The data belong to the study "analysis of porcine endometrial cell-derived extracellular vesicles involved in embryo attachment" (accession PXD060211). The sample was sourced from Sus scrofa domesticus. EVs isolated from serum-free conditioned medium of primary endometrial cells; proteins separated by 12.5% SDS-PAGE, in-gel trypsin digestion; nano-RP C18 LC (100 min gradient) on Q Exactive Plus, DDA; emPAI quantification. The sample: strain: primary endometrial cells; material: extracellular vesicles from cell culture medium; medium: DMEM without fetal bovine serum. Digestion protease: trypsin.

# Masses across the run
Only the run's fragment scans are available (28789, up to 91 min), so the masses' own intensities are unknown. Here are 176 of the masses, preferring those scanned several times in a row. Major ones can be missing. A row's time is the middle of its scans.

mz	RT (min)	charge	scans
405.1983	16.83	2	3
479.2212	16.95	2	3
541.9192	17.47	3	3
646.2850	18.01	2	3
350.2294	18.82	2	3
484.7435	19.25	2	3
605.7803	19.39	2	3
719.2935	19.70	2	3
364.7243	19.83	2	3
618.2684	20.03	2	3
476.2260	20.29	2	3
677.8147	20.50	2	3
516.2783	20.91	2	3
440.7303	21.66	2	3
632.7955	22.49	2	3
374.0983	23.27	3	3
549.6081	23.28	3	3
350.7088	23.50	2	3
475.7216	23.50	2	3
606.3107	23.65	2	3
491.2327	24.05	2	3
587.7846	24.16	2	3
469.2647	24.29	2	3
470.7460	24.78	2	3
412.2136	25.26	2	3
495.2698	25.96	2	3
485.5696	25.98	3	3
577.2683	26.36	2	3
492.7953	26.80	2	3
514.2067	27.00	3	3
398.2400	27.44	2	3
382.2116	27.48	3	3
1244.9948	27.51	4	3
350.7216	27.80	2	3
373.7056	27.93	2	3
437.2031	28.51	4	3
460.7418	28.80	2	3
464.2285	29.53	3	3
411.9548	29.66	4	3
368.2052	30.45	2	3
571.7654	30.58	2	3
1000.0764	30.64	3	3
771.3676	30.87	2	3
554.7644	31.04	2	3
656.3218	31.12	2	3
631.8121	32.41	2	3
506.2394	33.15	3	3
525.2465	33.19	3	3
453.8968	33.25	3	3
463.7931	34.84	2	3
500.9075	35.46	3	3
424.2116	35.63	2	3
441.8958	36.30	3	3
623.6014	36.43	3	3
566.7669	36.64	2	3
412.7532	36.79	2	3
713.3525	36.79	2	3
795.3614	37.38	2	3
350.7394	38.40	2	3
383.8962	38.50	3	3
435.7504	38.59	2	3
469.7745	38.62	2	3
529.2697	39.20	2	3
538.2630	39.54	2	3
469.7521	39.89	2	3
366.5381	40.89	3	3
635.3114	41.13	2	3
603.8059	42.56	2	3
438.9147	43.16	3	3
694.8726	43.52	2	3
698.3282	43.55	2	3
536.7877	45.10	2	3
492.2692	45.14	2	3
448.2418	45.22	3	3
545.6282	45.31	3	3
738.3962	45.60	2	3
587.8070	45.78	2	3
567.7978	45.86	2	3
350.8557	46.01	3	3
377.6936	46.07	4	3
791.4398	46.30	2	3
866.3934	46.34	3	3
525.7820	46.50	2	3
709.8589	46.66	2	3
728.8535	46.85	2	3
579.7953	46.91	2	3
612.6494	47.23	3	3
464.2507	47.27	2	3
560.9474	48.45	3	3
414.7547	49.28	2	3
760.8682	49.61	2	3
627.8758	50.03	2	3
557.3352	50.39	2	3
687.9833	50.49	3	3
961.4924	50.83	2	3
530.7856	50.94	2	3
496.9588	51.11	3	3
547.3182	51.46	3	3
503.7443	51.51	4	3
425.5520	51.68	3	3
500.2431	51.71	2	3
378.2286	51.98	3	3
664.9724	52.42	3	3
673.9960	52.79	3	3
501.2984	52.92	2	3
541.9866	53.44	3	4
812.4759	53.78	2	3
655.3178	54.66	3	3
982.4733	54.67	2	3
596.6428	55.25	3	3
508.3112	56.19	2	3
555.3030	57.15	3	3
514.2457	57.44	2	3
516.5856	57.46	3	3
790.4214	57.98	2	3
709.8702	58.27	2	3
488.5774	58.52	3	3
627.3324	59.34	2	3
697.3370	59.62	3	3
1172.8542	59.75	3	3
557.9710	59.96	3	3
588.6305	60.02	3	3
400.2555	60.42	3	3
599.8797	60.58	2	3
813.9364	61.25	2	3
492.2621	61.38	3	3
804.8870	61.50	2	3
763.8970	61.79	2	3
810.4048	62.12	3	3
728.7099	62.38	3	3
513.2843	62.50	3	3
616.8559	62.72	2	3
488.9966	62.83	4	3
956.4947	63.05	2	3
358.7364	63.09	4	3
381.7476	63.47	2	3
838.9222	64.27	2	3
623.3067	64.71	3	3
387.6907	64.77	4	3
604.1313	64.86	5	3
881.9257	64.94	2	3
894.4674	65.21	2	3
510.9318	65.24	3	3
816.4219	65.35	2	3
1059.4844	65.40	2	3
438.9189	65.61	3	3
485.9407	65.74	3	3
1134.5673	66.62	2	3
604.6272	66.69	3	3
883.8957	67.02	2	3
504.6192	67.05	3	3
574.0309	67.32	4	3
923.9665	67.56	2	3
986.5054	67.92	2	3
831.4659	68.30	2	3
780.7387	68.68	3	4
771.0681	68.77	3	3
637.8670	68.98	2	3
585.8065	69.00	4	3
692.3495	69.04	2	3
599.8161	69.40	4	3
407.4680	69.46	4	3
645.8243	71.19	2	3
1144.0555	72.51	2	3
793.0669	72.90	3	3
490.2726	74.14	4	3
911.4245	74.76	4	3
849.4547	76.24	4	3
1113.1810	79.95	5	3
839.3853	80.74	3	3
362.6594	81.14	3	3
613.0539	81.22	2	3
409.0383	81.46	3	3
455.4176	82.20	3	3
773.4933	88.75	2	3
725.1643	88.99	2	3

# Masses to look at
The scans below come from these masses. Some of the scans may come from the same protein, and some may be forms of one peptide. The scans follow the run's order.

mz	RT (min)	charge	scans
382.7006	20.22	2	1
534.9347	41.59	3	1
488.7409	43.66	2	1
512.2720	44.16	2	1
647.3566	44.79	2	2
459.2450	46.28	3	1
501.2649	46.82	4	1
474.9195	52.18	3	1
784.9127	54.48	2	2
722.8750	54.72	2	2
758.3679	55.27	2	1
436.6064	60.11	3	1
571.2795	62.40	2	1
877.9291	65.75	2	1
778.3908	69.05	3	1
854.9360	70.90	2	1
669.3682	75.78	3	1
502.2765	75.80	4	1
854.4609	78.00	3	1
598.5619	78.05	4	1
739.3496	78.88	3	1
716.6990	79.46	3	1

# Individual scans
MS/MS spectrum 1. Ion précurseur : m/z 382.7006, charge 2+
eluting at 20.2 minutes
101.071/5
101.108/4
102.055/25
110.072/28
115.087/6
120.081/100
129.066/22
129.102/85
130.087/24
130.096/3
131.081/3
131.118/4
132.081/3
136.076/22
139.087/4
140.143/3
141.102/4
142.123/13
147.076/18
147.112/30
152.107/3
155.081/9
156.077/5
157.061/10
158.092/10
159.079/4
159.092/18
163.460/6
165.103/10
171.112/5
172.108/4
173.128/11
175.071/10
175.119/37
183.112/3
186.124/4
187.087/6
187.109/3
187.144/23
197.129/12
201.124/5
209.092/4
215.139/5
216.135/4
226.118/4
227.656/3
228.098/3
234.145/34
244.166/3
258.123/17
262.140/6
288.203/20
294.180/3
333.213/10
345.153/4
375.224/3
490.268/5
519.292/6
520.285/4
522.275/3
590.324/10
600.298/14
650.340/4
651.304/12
Labelled peaks: y1 +K = 147.112, y2 +S = 234.145, y3 +V = 333.213, y4 +W = 519.292, y5 +A = 590.324, b2 +SS = 175.071, y1-H2O = 129.102, y1-NH3 = 130.087, y2-H2O = 216.135, b2-H2O = 157.061, b3-H2O = 228.098, a2 = 147.076, internal SAW = 345.153, K immonium = 101.108, W immonium = 159.092
Candidate peptides:
- SSAWVSK | near certain, 99%
Protein: Platelet-activating factor acetylhydrolase (PLA2G7, A0A0B8RVL5)

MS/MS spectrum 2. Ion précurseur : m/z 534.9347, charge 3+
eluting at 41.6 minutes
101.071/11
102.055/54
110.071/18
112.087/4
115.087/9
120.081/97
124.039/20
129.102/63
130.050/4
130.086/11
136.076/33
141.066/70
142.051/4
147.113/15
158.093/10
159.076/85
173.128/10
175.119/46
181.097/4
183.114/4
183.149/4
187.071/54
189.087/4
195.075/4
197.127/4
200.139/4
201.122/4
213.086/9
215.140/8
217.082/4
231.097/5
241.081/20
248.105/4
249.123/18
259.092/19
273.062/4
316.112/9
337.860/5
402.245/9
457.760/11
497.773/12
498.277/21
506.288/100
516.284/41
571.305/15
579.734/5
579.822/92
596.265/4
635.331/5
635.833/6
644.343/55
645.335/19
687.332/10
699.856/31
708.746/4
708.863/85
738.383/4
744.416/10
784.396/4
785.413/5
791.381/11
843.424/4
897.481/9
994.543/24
Labelled peaks: y1 +R = 175.119, y3 +QV = 402.245, y5 +NE = 645.335, y7++ +LR = 457.760, y8++ +P = 506.288, y9++ +F = 579.822, y10++ +E = 644.343, y11++ +E = 708.863, b2 +GE = 187.071, b3 +E = 316.112, y1-NH3 = 158.093, y7-NH3 = 897.481, y8-NH3 = 994.543, y8-NH3++ = 497.773, y9-NH3++ = 571.305, y10-NH3++ = 635.833, y11-H2O++ = 699.856, a2 = 159.076, internal EE-CO = 231.097, internal EE-H2O = 241.081, internal EE = 259.092, internal PLRNEQ = 738.383, Q immonium = 101.071, E immonium = 102.055, R-NH3 immonium = 112.087, F immonium = 120.081
Candidate peptides:
- GEEEFPLRNEQVR | near certain, 99%
Protein: Platelet-activating factor acetylhydrolase (PLA2G7, A0A0B8RVL5)

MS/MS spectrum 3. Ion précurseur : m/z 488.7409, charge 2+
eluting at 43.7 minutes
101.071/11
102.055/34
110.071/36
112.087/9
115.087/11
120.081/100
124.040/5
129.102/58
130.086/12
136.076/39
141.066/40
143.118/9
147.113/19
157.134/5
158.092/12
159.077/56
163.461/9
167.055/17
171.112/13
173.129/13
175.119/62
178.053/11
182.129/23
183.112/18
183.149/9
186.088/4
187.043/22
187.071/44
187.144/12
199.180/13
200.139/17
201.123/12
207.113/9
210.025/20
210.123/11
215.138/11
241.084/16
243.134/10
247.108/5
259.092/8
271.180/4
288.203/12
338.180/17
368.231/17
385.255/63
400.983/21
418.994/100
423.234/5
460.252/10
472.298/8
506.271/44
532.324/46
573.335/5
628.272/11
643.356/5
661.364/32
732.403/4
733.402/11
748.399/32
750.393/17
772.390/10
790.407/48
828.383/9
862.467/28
Labelled peaks: y1 +R = 175.119, y2 +L = 288.203, y3 +P = 385.255, y4 +F = 532.324, y5 +E = 661.364, y6 +E = 790.407, b2 +GE = 187.071, y1-NH3 = 158.092, y3-NH3 = 368.231, y5-H2O = 643.356, a2 = 159.077, E immonium = 102.055, R-NH3 immonium = 112.087, F immonium = 120.081
Candidate peptides:
- GEEEFPLR | near certain, 99%
Protein: Platelet-activating factor acetylhydrolase (PLA2G7, A0A0B8RVL5)

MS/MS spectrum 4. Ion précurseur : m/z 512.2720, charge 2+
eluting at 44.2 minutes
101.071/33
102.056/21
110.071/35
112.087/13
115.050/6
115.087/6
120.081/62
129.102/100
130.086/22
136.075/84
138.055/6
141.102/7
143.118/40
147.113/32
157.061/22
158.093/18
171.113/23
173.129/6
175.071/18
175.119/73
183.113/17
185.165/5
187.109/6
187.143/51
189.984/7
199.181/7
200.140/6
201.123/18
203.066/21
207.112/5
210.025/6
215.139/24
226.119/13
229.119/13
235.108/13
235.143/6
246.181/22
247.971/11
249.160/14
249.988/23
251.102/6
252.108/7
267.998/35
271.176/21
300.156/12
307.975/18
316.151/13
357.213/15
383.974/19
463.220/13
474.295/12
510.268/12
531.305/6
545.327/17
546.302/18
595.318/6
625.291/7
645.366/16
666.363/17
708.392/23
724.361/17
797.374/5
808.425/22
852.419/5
Labelled peaks: y1 +K = 147.113, y2 +V = 246.181, y4 +VE = 474.295, y5 +A = 545.327, y6 +Y = 708.392, b2 +SD = 203.066, b3 +L = 316.151, y1-H2O = 129.102, y1-NH3 = 130.086, y3-H2O = 357.213, a2 = 175.071, internal AVE = 300.156, internal DLYA = 463.220, E immonium = 102.056, Y immonium = 136.075
Candidate peptides:
- SDLYAVEVK | near certain, 99%
Protein: Omega-amidase NIT2 (NIT2, A0A4X1UTE7)

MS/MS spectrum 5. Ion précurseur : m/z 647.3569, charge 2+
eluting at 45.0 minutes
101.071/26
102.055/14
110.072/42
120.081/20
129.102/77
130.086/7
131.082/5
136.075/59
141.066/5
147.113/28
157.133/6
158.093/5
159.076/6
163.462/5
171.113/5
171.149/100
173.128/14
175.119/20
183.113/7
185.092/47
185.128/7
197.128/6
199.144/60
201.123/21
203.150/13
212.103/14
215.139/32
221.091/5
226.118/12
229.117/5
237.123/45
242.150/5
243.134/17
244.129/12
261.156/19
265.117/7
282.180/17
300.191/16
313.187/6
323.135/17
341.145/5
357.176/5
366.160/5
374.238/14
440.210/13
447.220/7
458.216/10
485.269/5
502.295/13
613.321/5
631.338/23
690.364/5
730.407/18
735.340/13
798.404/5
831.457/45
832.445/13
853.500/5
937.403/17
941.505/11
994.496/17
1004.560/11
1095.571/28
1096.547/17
Labelled peaks: y1 +K = 147.113, y2 +N = 261.156, y3 +L = 374.238, y4 +Q = 502.295, y5 +E = 631.338, y6 +V = 730.407, y7 +T = 831.457, y9 +TY = 1095.571, b2 +VV = 199.144, b3 +T = 300.191, y1-H2O = 129.102, y1-NH3 = 130.086, y2-NH3 = 244.129, y4-NH3 = 485.269, b3-H2O = 282.180, a2 = 171.149, internal VT-CO = 173.128, internal VT-H2O = 183.113, internal VT = 201.123, internal VE = 229.117, internal TY-CO = 237.123, internal QL = 242.150, internal TY = 265.117, internal VEQ = 357.176, Q immonium = 101.071, E immonium = 102.055, Y immonium = 136.075
Candidate peptides:
- VVTYTVEQLNK | near certain, 99%
Protein: Endothelial protein C receptor (A0A481AA16)

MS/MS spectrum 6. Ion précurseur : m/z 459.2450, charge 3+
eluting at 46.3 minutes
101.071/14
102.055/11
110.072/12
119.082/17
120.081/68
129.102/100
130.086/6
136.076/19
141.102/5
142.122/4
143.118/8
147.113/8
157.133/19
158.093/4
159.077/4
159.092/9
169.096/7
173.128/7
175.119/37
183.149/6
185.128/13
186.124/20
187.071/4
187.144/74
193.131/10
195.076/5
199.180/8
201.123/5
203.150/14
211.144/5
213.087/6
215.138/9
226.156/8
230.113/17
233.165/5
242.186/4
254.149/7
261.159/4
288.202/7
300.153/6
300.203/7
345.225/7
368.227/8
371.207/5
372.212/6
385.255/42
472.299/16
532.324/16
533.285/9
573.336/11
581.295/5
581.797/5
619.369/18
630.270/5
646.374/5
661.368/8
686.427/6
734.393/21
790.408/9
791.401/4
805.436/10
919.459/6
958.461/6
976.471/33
Against scan 3, this peptide measures about 399.25 Da heavier. Shared peaks include scan 3's y1, y2, y3, y4, y5 and y6.
Labelled peaks: y1 +R = 175.119, y2 +L = 288.202, y3 +P = 385.255, y3++ = 193.131, y4 +F = 532.324, y5 +E = 661.368, y6 +E = 790.408, y7 +E = 919.459, y8 +G = 976.471, y10++ +GK = 581.295, b2 +TL = 215.138, y1-NH3 = 158.093, y3-NH3 = 368.227, y8-H2O = 958.461, b3-H2O = 254.149, a2 = 187.144, internal GE-CO = 159.077, internal PL-CO = 183.149, internal GK = 186.124, internal GE = 187.071, internal PL = 211.144, E immonium = 102.055, F immonium = 120.081, y10++ isotope = 581.797
Candidate peptides:
- TLGKGEEEFPLR | near certain, 99%
Protein: Platelet-activating factor acetylhydrolase (PLA2G7, A0A0B8RVL5)

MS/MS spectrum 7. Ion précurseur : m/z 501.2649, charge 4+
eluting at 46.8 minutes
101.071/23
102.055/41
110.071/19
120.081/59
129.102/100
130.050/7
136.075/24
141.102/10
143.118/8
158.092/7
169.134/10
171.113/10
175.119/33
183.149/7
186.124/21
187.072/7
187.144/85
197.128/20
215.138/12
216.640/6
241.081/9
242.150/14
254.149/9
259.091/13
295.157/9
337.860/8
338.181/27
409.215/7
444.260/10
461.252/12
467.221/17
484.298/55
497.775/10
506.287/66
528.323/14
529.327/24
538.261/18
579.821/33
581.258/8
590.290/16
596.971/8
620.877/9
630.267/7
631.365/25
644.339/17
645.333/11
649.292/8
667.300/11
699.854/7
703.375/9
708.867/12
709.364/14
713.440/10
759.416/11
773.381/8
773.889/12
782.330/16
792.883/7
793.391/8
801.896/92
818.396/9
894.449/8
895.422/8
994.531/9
Against scan 2, this peptide measures about 399.25 Da heavier. Shared peaks include that scan's y1, y5, y8++, y9++, y10++ and y11++.
Labelled peaks: y1 +R = 175.119, y5 = 645.333, y8++ +PLR = 506.287, y8+++ = 337.860, y9++ +F = 579.821, y10++ +E = 644.339, y11++ +E = 708.867, y12++ +E = 773.381, y13++ +G = 801.896, y15++ +GK = 894.449, b2 +TL = 215.138, y1-NH3 = 158.092, y8-NH3 = 994.531, y8-NH3++ = 497.775, y11-H2O++ = 699.854, y13-H2O++ = 792.883, b2-H2O = 197.128, b3-H2O = 254.149, a2 = 187.144, internal LG-CO = 143.118, internal LG = 171.113, internal GK = 186.124, internal GE = 187.072, internal EE-H2O = 241.081, internal EE = 259.091, Q immonium = 101.071, E immonium = 102.055, F immonium = 120.081, y11++ isotope = 709.364, y12++ isotope = 773.889, y13-H2O++ isotope = 793.391
Candidate peptides:
- TLGKGEEEFPLRNEQVR | near certain, 99%
Protein: Platelet-activating factor acetylhydrolase (PLA2G7, A0A0B8RVL5)

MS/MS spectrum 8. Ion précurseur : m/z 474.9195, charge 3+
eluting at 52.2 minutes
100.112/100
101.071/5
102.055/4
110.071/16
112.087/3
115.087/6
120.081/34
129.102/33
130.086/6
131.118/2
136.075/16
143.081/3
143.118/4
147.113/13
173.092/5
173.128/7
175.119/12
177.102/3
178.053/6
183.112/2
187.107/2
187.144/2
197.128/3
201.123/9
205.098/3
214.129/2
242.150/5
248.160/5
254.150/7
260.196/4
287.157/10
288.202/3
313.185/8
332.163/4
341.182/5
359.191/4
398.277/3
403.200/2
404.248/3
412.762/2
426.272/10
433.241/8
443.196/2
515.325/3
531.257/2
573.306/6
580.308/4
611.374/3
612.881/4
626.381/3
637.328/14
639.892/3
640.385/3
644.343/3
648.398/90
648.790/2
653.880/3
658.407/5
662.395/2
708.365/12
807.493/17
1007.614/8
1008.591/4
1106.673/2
Labelled peaks: y1 +K = 147.113, y2 +T = 248.160, y4 +GQ = 433.241, y5 +F = 580.308, y6 +G = 637.328, y7 +A = 708.365, b2 +IQ = 242.150, b3 +A = 313.185, b4 +L = 426.272, b5 +M(+15.99) = 573.306, b6 +A = 644.343, y1-H2O = 129.102, y1-NH3 = 130.086, y3-NH3 = 359.191, a4 = 398.277, internal ALM(+15.99) = 332.163, internal ALM(+15.99)A = 403.200, Q immonium = 101.071, F immonium = 120.081
Candidate peptides:
- IQALM(+15.99)AAAGFGQTK | near certain, 99%
Protein: Platelet-activating factor acetylhydrolase (PLA2G7, A0A0B8RVL5)

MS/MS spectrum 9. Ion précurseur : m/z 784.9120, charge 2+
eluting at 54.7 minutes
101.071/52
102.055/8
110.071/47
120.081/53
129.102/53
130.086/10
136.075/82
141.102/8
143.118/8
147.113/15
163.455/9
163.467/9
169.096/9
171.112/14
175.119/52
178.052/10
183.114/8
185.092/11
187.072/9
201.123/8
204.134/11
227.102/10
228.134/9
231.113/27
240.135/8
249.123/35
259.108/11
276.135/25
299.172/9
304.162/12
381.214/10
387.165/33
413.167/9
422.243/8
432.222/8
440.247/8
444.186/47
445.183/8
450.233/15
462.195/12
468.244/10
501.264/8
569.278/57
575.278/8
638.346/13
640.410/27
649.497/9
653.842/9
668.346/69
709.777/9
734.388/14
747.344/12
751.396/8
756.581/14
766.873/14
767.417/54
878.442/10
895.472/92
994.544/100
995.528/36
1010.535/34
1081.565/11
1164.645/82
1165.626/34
Labelled peaks: y1 +R = 175.119, y2 +E = 304.162, y3 +Q = 432.222, y4 +H = 569.278, y5 +V = 668.346, y6 +V = 767.417, y7 +Q = 895.472, y8 +V = 994.544, y10 +GL = 1164.645, b4 = 462.195, b5 +L = 575.278, y7-NH3 = 878.442, y11-NH3++ = 638.346, b2-H2O = 259.108, b3-H2O = 387.165, b4-H2O = 444.186, a1 = 102.055, a2 = 249.123, internal GL-CO = 143.118, internal GL = 171.112, internal VQ = 228.134, internal FQ = 276.135, internal QGL = 299.172, Q immonium = 101.071, H immonium = 110.071, F immonium = 120.081
Candidate peptides:
- EFQGLVQVVHQER | near certain, 99%
Protein: Endothelial protein C receptor (A0A481AA16)

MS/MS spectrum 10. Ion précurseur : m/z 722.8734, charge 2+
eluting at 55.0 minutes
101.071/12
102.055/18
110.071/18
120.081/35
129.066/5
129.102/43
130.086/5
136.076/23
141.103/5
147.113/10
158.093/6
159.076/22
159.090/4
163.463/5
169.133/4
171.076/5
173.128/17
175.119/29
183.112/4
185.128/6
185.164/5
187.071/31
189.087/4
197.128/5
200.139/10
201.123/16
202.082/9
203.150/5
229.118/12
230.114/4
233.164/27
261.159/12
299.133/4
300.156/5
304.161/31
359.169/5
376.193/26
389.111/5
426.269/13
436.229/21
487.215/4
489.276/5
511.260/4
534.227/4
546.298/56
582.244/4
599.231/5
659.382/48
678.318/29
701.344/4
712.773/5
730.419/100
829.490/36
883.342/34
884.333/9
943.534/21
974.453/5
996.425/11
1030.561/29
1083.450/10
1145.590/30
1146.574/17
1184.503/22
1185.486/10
Labelled peaks: y1 +R = 175.119, y3 +SN = 376.193, y4 +L = 489.276, y5 +G = 546.298, y6 +L = 659.382, y7 +A = 730.419, y8 +V = 829.490, y9 +N = 943.534, y10 +S = 1030.561, y11 +D = 1145.590, b2 +GE = 187.071, b3 +I = 300.156, y1-NH3 = 158.093, y3-NH3 = 359.169, b6-NH3 = 599.231, a2 = 159.076, internal LS-CO = 173.128, internal LS-H2O = 183.112, internal AL = 185.128, internal LS = 201.123, internal SN = 202.082, internal ID = 229.118, E immonium = 102.055
Candidate peptides:
- GEIDSNVALGLSNR | near certain, 99%
Protein: Platelet-activating factor acetylhydrolase (PLA2G7, A0A0B8RVL5)

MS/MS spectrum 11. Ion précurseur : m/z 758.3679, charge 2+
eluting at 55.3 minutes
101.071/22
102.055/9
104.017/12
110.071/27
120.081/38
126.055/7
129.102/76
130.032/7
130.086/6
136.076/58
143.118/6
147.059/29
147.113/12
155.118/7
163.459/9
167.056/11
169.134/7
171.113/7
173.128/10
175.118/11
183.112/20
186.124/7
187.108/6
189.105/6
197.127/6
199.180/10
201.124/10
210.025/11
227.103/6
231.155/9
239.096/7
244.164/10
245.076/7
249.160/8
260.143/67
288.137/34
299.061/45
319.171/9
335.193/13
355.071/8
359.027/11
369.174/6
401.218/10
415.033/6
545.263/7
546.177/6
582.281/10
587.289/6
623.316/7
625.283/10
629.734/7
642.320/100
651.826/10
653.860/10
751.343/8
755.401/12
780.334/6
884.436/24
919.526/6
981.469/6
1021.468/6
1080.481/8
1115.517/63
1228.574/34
Labelled peaks: y1 +R = 175.118, y3 +GS = 319.171, y5 +PE = 545.263, y6 +P = 642.320, y7 +L = 755.401, y8 +E = 884.436, y10 +GC[+71.0371] = 1115.517, b2 +C[+71.0371]L = 288.137, b3 +L = 401.218, y6-NH3 = 625.283, a1 = 147.059, a2 = 260.143, E immonium = 102.055
Candidate peptides:
- C[+71.0371]LLGC[+71.0371]ELPPEGSR | very likely, 90%
Protein: Endothelial protein C receptor (A0A481AA16)

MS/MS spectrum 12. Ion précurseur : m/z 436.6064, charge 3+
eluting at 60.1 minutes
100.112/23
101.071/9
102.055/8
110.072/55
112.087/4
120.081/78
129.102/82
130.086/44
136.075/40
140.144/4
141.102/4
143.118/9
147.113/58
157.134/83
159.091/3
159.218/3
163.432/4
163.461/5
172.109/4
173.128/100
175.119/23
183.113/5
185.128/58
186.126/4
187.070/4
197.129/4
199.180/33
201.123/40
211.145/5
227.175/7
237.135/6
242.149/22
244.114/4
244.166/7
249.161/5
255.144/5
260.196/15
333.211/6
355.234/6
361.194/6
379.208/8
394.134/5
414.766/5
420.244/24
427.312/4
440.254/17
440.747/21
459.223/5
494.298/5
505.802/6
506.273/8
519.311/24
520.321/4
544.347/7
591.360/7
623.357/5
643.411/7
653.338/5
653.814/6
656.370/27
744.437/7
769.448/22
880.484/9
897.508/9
Labelled peaks: y1 +K = 147.113, y3 +SV = 333.211, y4 +S = 420.244, y5 +V = 519.311, y6 +H = 656.370, y7 +L = 769.448, y8 +Q = 897.508, y9++ +I = 505.802, b2 +LA = 185.128, y1-H2O = 129.102, y1-NH3 = 130.086, y8-NH3 = 880.484, y8-H2O++ = 440.254, y8-NH3++ = 440.747, a2 = 157.134, internal LI-CO = 199.180, internal LI = 227.175, internal HV = 237.135, internal IQ = 242.149, internal LIQ = 355.234, internal QLH = 379.208, Q immonium = 101.071, H immonium = 110.072
Candidate peptides:
- LALIQLHVSSVK | near certain, 99%
Protein: Omega-amidase NIT2 (NIT2, A0A4X1UTE7)

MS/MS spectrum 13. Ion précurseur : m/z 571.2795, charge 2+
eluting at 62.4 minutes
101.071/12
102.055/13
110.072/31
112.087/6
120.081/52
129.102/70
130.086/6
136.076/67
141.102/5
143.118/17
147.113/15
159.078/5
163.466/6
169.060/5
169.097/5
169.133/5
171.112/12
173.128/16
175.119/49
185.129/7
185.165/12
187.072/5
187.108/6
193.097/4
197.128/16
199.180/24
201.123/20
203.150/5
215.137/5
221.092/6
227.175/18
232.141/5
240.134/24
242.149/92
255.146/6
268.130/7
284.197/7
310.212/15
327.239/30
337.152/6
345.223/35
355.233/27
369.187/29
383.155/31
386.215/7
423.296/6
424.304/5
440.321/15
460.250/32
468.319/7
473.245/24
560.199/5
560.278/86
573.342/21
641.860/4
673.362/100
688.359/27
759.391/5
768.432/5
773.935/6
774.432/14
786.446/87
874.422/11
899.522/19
Labelled peaks: none made
Candidate peptides: unknown
Part of the spectrum fits: AGLLLLSSPNR, charge 2, m/z 570.84; its peaks: y1 = 175.119, b3 = 242.149, b4 = 355.233, y3 = 386.215, b5 = 468.319, y4 = 473.245, y5 = 560.278, y6 = 673.362, y7 = 786.446

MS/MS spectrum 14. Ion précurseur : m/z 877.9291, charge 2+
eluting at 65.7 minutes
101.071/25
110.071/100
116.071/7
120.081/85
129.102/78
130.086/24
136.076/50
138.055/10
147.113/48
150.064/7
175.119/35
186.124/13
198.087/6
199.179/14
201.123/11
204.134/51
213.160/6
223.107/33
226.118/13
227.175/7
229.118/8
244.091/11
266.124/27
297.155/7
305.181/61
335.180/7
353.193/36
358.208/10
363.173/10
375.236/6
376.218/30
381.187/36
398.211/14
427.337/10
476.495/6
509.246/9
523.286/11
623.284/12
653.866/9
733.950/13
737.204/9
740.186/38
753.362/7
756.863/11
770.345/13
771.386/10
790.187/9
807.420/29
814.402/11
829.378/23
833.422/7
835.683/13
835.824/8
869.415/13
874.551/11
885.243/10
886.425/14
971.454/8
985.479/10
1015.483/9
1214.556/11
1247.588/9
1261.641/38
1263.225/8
Labelled peaks: y1 +K = 147.113, y2 +G = 204.134, y3 +T = 305.181, y4 +A = 376.218, y5 +F = 523.286, y8 +DFT = 886.425, b4 = 381.187, b5 +Q = 509.246, b6 +N = 623.284, b7 +F = 770.345, b8 +V = 869.415, y1-H2O = 129.102, y1-NH3 = 130.086, y2-H2O = 186.124, y4-H2O = 358.208, b3-H2O = 226.118, b4-H2O = 363.173, b11-H2O = 1214.556, a4 = 353.193, internal HQ = 266.124, Q immonium = 101.071, H immonium = 110.071, F immonium = 120.081
Candidate peptides:
- GSVHQNFVDFTFATGK | near certain, 99%
Protein: Platelet-activating factor acetylhydrolase (PLA2G7, A0A0B8RVL5)

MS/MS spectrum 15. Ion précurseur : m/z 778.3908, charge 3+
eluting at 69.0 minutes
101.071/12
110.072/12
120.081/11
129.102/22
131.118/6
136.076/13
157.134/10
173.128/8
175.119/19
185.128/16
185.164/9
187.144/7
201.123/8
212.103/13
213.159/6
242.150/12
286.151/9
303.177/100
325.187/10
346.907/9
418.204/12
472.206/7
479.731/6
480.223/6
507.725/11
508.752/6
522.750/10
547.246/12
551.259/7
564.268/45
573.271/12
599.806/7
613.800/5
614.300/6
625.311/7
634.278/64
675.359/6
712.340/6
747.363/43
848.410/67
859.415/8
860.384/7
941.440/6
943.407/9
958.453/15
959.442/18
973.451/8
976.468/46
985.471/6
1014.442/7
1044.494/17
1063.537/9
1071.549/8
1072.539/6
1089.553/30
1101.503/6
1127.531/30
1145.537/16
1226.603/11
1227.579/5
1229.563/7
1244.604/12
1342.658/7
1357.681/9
Labelled peaks: y1 +R = 175.119, y2 +Q = 303.177, y3 +D = 418.204, y4 +E = 547.246, y5 +S = 634.278, y6 +L = 747.363, y7 +T = 848.410, y8 +Q = 976.468, y9 +L = 1089.553, b2 +IA = 185.128, b6 = 625.311, b7 +S = 712.340, b8 +F = 859.415, b10 +GG = 973.451, b11 +A = 1044.494, b11++ = 522.750, b12 +T = 1145.537, b12++ = 573.271, b13 +V = 1244.604, b14 +L = 1357.681, y2-NH3 = 286.151, y8-H2O = 958.453, y8-NH3 = 959.442, y8-H2O++ = 479.731, y8-NH3++ = 480.223, y9-H2O = 1071.549, b12-H2O = 1127.531, b12-H2O++ = 564.268, b13-H2O = 1226.603, b13-H2O++ = 613.800, a2 = 157.134, internal TV-CO = 173.128, internal VL-CO = 185.164, internal TV = 201.123, internal VL = 213.159, internal LQ = 242.150, Q immonium = 101.071, H immonium = 110.072, F immonium = 120.081, b13-H2O++ isotope = 614.300
Candidate peptides:
- IAVM(+15.99)GHSFGGATVLQTLSEDQR | near certain, 99%
Protein: Platelet-activating factor acetylhydrolase (PLA2G7, A0A0B8RVL5)

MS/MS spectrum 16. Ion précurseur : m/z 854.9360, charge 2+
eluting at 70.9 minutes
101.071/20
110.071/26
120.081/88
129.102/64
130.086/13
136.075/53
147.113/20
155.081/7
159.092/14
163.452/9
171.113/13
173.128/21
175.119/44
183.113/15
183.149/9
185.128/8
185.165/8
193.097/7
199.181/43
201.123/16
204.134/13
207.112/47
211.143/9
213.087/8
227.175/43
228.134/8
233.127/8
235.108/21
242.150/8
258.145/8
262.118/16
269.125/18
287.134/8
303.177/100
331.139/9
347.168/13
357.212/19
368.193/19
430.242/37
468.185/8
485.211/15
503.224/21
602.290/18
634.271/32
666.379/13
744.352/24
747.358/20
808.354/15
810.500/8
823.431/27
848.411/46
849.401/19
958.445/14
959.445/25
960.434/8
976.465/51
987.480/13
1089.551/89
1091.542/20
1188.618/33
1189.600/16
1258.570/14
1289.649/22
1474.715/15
Against scan 15, the neutral mass is about 624.29 Da lighter. Recurring here: scan 15's y1, y2, y5, y6, y7, y8 and y9.
Labelled peaks: y1 +R = 175.119, y2 +Q = 303.177, y5 +SED = 634.271, y6 +L = 747.358, y7 +T = 848.411, y8 +Q = 976.465, y9 +L = 1089.551, y10 +V = 1188.618, y11 +T = 1289.649, b2 +SF = 235.108, y8-H2O = 958.445, y8-NH3 = 959.445, b4-H2O = 331.139, b6-H2O = 503.224, b7-H2O = 602.290, a2 = 207.112, internal TV-CO = 173.128, internal TV-H2O = 183.113, internal TV = 201.123, internal LQ = 242.150, internal FGG = 262.118, internal GGAT = 287.134, Q immonium = 101.071, F immonium = 120.081
Candidate peptides:
- SFGGATVLQTLSEDQR | near certain, 99%
Protein: Platelet-activating factor acetylhydrolase (PLA2G7, A0A0B8RVL5)

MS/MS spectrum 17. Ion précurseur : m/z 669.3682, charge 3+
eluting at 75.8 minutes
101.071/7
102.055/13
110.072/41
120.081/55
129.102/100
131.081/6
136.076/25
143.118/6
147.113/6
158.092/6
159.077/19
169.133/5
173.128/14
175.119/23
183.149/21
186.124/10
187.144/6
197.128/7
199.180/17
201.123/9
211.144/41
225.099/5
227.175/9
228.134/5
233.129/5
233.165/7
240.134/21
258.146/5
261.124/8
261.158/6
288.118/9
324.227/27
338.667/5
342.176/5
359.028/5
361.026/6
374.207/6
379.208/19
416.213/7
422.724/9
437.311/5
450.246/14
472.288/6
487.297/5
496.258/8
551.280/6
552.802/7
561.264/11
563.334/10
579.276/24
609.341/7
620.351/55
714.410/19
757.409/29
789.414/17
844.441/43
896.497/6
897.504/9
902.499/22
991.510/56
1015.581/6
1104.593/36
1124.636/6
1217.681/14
Labelled peaks: y1 +R = 175.119, y4 +GAF = 450.246, y5 +L = 563.334, y6 +G = 620.351, y7 +H = 757.409, y7++ = 379.208, y8 +S = 844.441, y8++ = 422.724, y9 +F = 991.510, y9++ = 496.258, y10 +I = 1104.593, y10++ = 552.802, y11 +I = 1217.681, y11++ = 609.341, y13++ +PL = 714.410, b2 +TG = 159.077, b3 +E = 288.118, b4 +K = 416.213, b5 +Y = 579.276, b6++ +P = 338.667, b7 +L = 789.414, b8 +I = 902.499, b9 +I = 1015.581, y1-NH3 = 158.092, b5-H2O = 561.264, a2 = 131.081, a5 = 551.280, internal PL-CO = 183.149, internal LI-CO = 199.180, internal PL = 211.144, internal SH = 225.099, internal LI = 227.175, internal GLG = 228.134, internal YP-CO = 233.129, internal IF-CO = 233.165, internal EK-H2O = 240.134, internal EK = 258.146, internal YP = 261.124, internal IF = 261.158, internal PLI = 324.227, internal YPL = 374.207, internal PLII = 437.311, E immonium = 102.055, H immonium = 110.072, F immonium = 120.081, Y immonium = 136.076
Candidate peptides:
- TGEKYPLIIFSHGLGAFR | near certain, 99%
Protein: Platelet-activating factor acetylhydrolase (PLA2G7, A0A0B8RVL5)

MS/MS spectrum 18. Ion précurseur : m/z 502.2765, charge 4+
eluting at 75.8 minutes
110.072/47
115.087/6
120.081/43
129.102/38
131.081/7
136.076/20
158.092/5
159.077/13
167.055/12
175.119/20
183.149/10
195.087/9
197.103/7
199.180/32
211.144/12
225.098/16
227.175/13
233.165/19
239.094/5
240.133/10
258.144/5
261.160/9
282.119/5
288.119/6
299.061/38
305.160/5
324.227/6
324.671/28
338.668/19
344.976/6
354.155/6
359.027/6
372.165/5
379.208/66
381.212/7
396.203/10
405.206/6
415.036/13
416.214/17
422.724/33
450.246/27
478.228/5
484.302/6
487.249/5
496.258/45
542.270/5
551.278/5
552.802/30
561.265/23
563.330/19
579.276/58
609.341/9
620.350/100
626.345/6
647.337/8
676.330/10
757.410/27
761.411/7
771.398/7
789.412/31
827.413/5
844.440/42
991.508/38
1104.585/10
The same neutral mass as scan 17, at another charge and at about the same time. Recurring here: scan 17's y7++, y8, y8++, y9, y9++, y10, y10++ and y11++.
Labelled peaks: y1 +R = 175.119, y4 +GAF = 450.246, y5 +L = 563.330, y6 +G = 620.350, y7 +H = 757.410, y7++ = 379.208, y8 +S = 844.440, y8++ = 422.724, y9 +F = 991.508, y9++ = 496.258, y10 +I = 1104.585, y10++ = 552.802, y11++ +I = 609.341, b2 +TG = 159.077, b3 +E = 288.119, b4 +K = 416.214, b5 +Y = 579.276, b6 +P = 676.330, b6++ = 338.668, b7 +L = 789.412, y1-NH3 = 158.092, y2-NH3 = 305.160, y8-NH3 = 827.413, y9-H2O++ = 487.249, b5-H2O = 561.265, b7-H2O = 771.398, a2 = 131.081, a5 = 551.278, internal PL-CO = 183.149, internal HG = 195.087, internal SH-CO = 197.103, internal LI-CO = 199.180, internal PL = 211.144, internal SH = 225.098, internal LI = 227.175, internal IF-CO = 233.165, internal EK-H2O = 240.133, internal EK = 258.144, internal IF = 261.160, internal SHG = 282.119, internal PLI = 324.227, internal FSH-H2O = 354.155, internal FSH = 372.165, internal GEKY = 478.228, H immonium = 110.072, F immonium = 120.081, Y immonium = 136.076
Candidate peptides:
- TGEKYPLIIFSHGLGAFR | near certain, 99%
Protein: Platelet-activating factor acetylhydrolase (PLA2G7, A0A0B8RVL5)

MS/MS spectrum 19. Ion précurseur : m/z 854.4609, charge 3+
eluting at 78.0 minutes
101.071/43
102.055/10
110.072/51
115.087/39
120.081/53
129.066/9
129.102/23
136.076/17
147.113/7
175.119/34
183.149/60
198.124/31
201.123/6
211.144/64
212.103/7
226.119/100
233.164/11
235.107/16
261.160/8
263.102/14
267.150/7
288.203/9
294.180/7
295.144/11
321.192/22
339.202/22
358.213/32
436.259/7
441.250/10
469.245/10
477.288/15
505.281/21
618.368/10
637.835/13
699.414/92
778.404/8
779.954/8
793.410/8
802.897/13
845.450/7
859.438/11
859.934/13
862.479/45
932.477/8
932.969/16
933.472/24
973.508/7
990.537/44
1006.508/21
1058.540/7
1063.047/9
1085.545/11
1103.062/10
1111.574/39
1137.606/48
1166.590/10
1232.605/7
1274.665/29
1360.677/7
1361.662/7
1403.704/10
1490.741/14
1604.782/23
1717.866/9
Labelled peaks: y1 +R = 175.119, y2 +L = 288.203, y6 = 699.414, y7 +Y = 862.479, y8 +Q = 990.537, y9 +F = 1137.606, y10 +H = 1274.665, y10++ = 637.835, y11 +E = 1403.704, y12 +S = 1490.741, y13 +N = 1604.782, y13++ = 802.897, y14 +I = 1717.866, y14++ = 859.438, y15++ +F = 932.969, y16++ +F = 1006.508, y17++ +L = 1063.047, y18++ +P = 1111.574, b2 +IP = 211.144, b3 +Q = 339.202, b4 +P = 436.259, y7-NH3 = 845.450, y8-NH3 = 973.508, y18-NH3++ = 1103.062, y19-H2O++ = 1166.590, b3-H2O = 321.192, a2 = 183.149, internal PQ-CO = 198.124, internal PQ = 226.119, internal LF-CO = 233.164, internal LF = 261.160, internal FF-CO = 267.150, internal FF = 295.144, internal PLF = 358.213, internal PLFF = 505.281, internal PLFFI = 618.368, Q immonium = 101.071, E immonium = 102.055, H immonium = 110.072, F immonium = 120.081, Y immonium = 136.076, y14++ isotope = 859.934, y15++ isotope = 933.472
Candidate peptides:
- IPQPLFFINSEHFQYPSNILR with an M+1 precursor | very likely, 90%
Protein: Platelet-activating factor acetylhydrolase (PLA2G7, A0A0B8RVL5)

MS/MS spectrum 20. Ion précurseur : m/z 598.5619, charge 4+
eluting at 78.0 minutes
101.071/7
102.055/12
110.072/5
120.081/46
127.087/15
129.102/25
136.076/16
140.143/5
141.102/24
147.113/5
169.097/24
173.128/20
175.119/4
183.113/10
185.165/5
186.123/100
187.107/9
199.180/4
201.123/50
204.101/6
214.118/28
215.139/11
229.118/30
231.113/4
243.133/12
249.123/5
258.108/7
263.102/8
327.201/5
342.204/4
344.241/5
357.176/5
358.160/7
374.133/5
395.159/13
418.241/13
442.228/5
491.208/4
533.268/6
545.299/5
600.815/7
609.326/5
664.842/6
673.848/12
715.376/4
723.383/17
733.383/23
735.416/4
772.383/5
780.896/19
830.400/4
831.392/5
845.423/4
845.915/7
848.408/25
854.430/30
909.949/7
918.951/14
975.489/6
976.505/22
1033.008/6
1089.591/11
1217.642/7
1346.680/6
Labelled peaks: y1 +K = 147.113, y3 +RD = 418.241, y4 +D = 533.268, y6 +SI = 733.383, y7 +D = 848.408, y8 +K = 976.505, y9 +L = 1089.591, y9++ = 545.299, y10 +Q = 1217.642, y10++ = 609.326, y11 +E = 1346.680, y11++ = 673.848, y12++ +V = 723.383, y13++ +D = 780.896, y14++ +F = 854.430, y15++ +E = 918.951, y16++ +L = 975.489, y17++ +D = 1033.008, b2 +NV = 214.118, b3 +L = 327.201, b4 +D = 442.228, y1-H2O = 129.102, y6-H2O = 715.376, y7-H2O = 830.400, y10-NH3++ = 600.815, y11-H2O++ = 664.842, y13-NH3++ = 772.383, y14-H2O++ = 845.423, y14-NH3++ = 845.915, y15-H2O++ = 909.949, a2 = 186.123, internal SI-CO = 173.128, internal SI-H2O = 183.113, internal SI = 201.123, internal LE-CO = 215.139, internal LD = 229.118, internal LE = 243.133, internal EQ = 258.108, internal FD = 263.102, internal LDL = 342.204, internal VEQ = 357.176, internal DLE = 358.160, Q immonium = 101.071, E immonium = 102.055, F immonium = 120.081
Candidate peptides:
- NVLDLEFDVEQLKDSIDRDK | very likely, 90%
Protein: Platelet-activating factor acetylhydrolase (PLA2G7, A0A0B8RVL5)

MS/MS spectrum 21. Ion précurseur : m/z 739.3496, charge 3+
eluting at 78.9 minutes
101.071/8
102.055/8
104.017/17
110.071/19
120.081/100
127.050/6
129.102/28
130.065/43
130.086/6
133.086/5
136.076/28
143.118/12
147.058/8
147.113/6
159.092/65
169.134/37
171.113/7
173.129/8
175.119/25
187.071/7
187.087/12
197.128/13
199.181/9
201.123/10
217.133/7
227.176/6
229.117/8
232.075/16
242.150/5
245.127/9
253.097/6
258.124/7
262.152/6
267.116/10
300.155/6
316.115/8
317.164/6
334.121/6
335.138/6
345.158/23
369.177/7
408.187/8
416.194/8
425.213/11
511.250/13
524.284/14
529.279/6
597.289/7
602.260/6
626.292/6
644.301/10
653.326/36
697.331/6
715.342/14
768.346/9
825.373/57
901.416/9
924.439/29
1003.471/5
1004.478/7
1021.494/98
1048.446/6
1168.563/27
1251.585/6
Labelled peaks: y1 +R = 175.119, y2 +S = 262.152, y3 +Y = 425.213, y4 +V = 524.284, y5 +E = 653.326, y6 +D = 768.346, y7 +G = 825.373, y8 +V = 924.439, y9 +P = 1021.494, y9++ = 511.250, y10 +F = 1168.563, b2 +C[+71.0371]G = 232.075, b3 +I = 345.158, b4 +A = 416.194, b5 +L = 529.279, b6 +D = 644.301, b7 +A = 715.342, b8 +W = 901.416, b9 +M[+15.9949] = 1048.446, y2-NH3 = 245.127, y3-NH3 = 408.187, y9-H2O = 1003.471, b6-H2O = 626.292, b7-H2O = 697.331, a1 = 147.058, a3 = 317.164, internal GI-CO = 143.118, internal PV-CO = 169.134, internal GI = 171.113, internal DA = 187.071, internal PV = 197.128, internal LD-CO = 201.123, internal LD = 229.117, internal GIA = 242.150, internal AW = 258.124, internal ALD = 300.155, internal WM[+15.9949] = 334.121, internal PVGD = 369.177, internal PVGDEV = 597.289, E immonium = 102.055, F immonium = 120.081, Y immonium = 136.076, W immonium = 159.092, y9-H2O isotope = 1004.478
Candidate peptides:
- C[+71.0371]GIALDAWM[+15.9949]FPVGDEVYSR | very likely, 90%
Protein: Platelet-activating factor acetylhydrolase (PLA2G7, A0A0B8RVL5)

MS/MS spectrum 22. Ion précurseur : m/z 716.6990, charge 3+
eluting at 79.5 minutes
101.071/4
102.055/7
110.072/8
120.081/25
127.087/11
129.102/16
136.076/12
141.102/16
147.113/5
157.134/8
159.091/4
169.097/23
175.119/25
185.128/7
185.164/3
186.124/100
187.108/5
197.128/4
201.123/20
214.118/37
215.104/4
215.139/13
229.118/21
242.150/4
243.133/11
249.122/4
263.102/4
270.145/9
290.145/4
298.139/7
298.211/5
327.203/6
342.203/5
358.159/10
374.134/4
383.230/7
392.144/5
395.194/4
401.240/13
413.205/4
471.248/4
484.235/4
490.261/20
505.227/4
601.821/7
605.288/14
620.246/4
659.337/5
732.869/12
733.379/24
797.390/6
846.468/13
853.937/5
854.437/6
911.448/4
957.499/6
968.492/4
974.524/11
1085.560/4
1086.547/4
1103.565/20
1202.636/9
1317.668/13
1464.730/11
Relative to scan 20, this peptide measures about 243.14 Da lighter. Recurring here: that scan's b2 and b3. Shifted by that mass, divided by the ion's charge: scan 20's y8 to 733.379 (y6 here), y12++ to 601.821 (y10++ here), y13++ to 659.337 (y11++ here), y14++ to 732.869 (y12++ here), y15++ to 797.390 (y13++ here).
Labelled peaks: y1 +R = 175.119, y2 +D = 290.145, y4 +SI = 490.261, y5 +D = 605.288, y6 +K = 733.379, y7 +L = 846.468, y8 +Q = 974.524, y9 +E = 1103.565, y10 +V = 1202.636, y10++ = 601.821, y11 +D = 1317.668, y11++ = 659.337, y12 +F = 1464.730, y12++ = 732.869, y13++ +E = 797.390, y14++ +L = 853.937, y15++ +D = 911.448, b2 +NV = 214.118, b3 +L = 327.203, y8-NH3 = 957.499, y9-H2O = 1085.560, y9-NH3 = 1086.547, a2 = 186.124, internal DV-CO = 187.108, internal SI = 201.123, internal DV = 215.104, internal LE-CO = 215.139, internal LD = 229.118, internal QL = 242.150, internal LE = 243.133, internal FD = 263.102, internal LDL = 342.203, internal DLE = 358.159, internal EFD-H2O = 374.134, internal EFD = 392.144, internal LDLE = 471.248, internal DLEF = 505.227, Q immonium = 101.071, E immonium = 102.055, F immonium = 120.081, y14++ isotope = 854.437
Candidate peptides:
- NVLDLEFDVEQLKDSIDR | near certain, 99%
Protein: Platelet-activating factor acetylhydrolase (PLA2G7, A0A0B8RVL5)

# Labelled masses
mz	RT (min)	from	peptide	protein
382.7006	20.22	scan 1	SSAWVSK	PLA2G7
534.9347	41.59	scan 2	GEEEFPLRNEQVR	PLA2G7
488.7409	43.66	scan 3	GEEEFPLR	PLA2G7
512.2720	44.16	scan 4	SDLYAVEVK	NIT2
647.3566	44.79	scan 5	VVTYTVEQLNK	Endothelial protein C receptor (A0A481AA16)
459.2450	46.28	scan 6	TLGKGEEEFPLR	PLA2G7
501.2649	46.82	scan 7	TLGKGEEEFPLRNEQVR	PLA2G7
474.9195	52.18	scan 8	IQALM(+15.99)AAAGFGQTK	PLA2G7
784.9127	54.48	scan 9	EFQGLVQVVHQER	Endothelial protein C receptor (A0A481AA16)
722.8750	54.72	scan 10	GEIDSNVALGLSNR	PLA2G7
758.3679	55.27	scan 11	C[+71.0371]LLGC[+71.0371]ELPPEGSR	Endothelial protein C receptor (A0A481AA16)
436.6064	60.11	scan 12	LALIQLHVSSVK	NIT2
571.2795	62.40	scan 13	unknown	-
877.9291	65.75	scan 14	GSVHQNFVDFTFATGK	PLA2G7
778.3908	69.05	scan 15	IAVM(+15.99)GHSFGGATVLQTLSEDQR	PLA2G7
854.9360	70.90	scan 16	SFGGATVLQTLSEDQR	PLA2G7
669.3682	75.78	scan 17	TGEKYPLIIFSHGLGAFR	PLA2G7
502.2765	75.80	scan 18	TGEKYPLIIFSHGLGAFR	PLA2G7
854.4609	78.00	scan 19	IPQPLFFINSEHFQYPSNILR with an M+1 precursor	PLA2G7
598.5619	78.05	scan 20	NVLDLEFDVEQLKDSIDRDK	PLA2G7
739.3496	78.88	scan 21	C[+71.0371]GIALDAWM[+15.9949]FPVGDEVYSR	PLA2G7
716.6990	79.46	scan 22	NVLDLEFDVEQLKDSIDR	PLA2G7

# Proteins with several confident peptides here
- Scans 1, 2, 3, 6, 7, 8, 10, 14, 15, 16, 17, 18, 19, 20, 21 and 22: 15 peptides of Platelet-activating factor acetylhydrolase (PLA2G7, A0A0B8RVL5). These scans cover residues 35-55, 140-157, 208-224, 248-289, 292-331, 349-364 and 374-387 of its 436 residues.
- Scans 4 and 12: 2 peptides of Omega-amidase NIT2 (NIT2, A0A4X1UTE7). These scans cover residues 13-24 and 296-304 of its 306 residues.
- Scans 5, 9 and 11: 3 peptides of Endothelial protein C receptor (A0A481AA16). These scans cover residues 156-168, 178-190 and 224-234 of its 303 residues.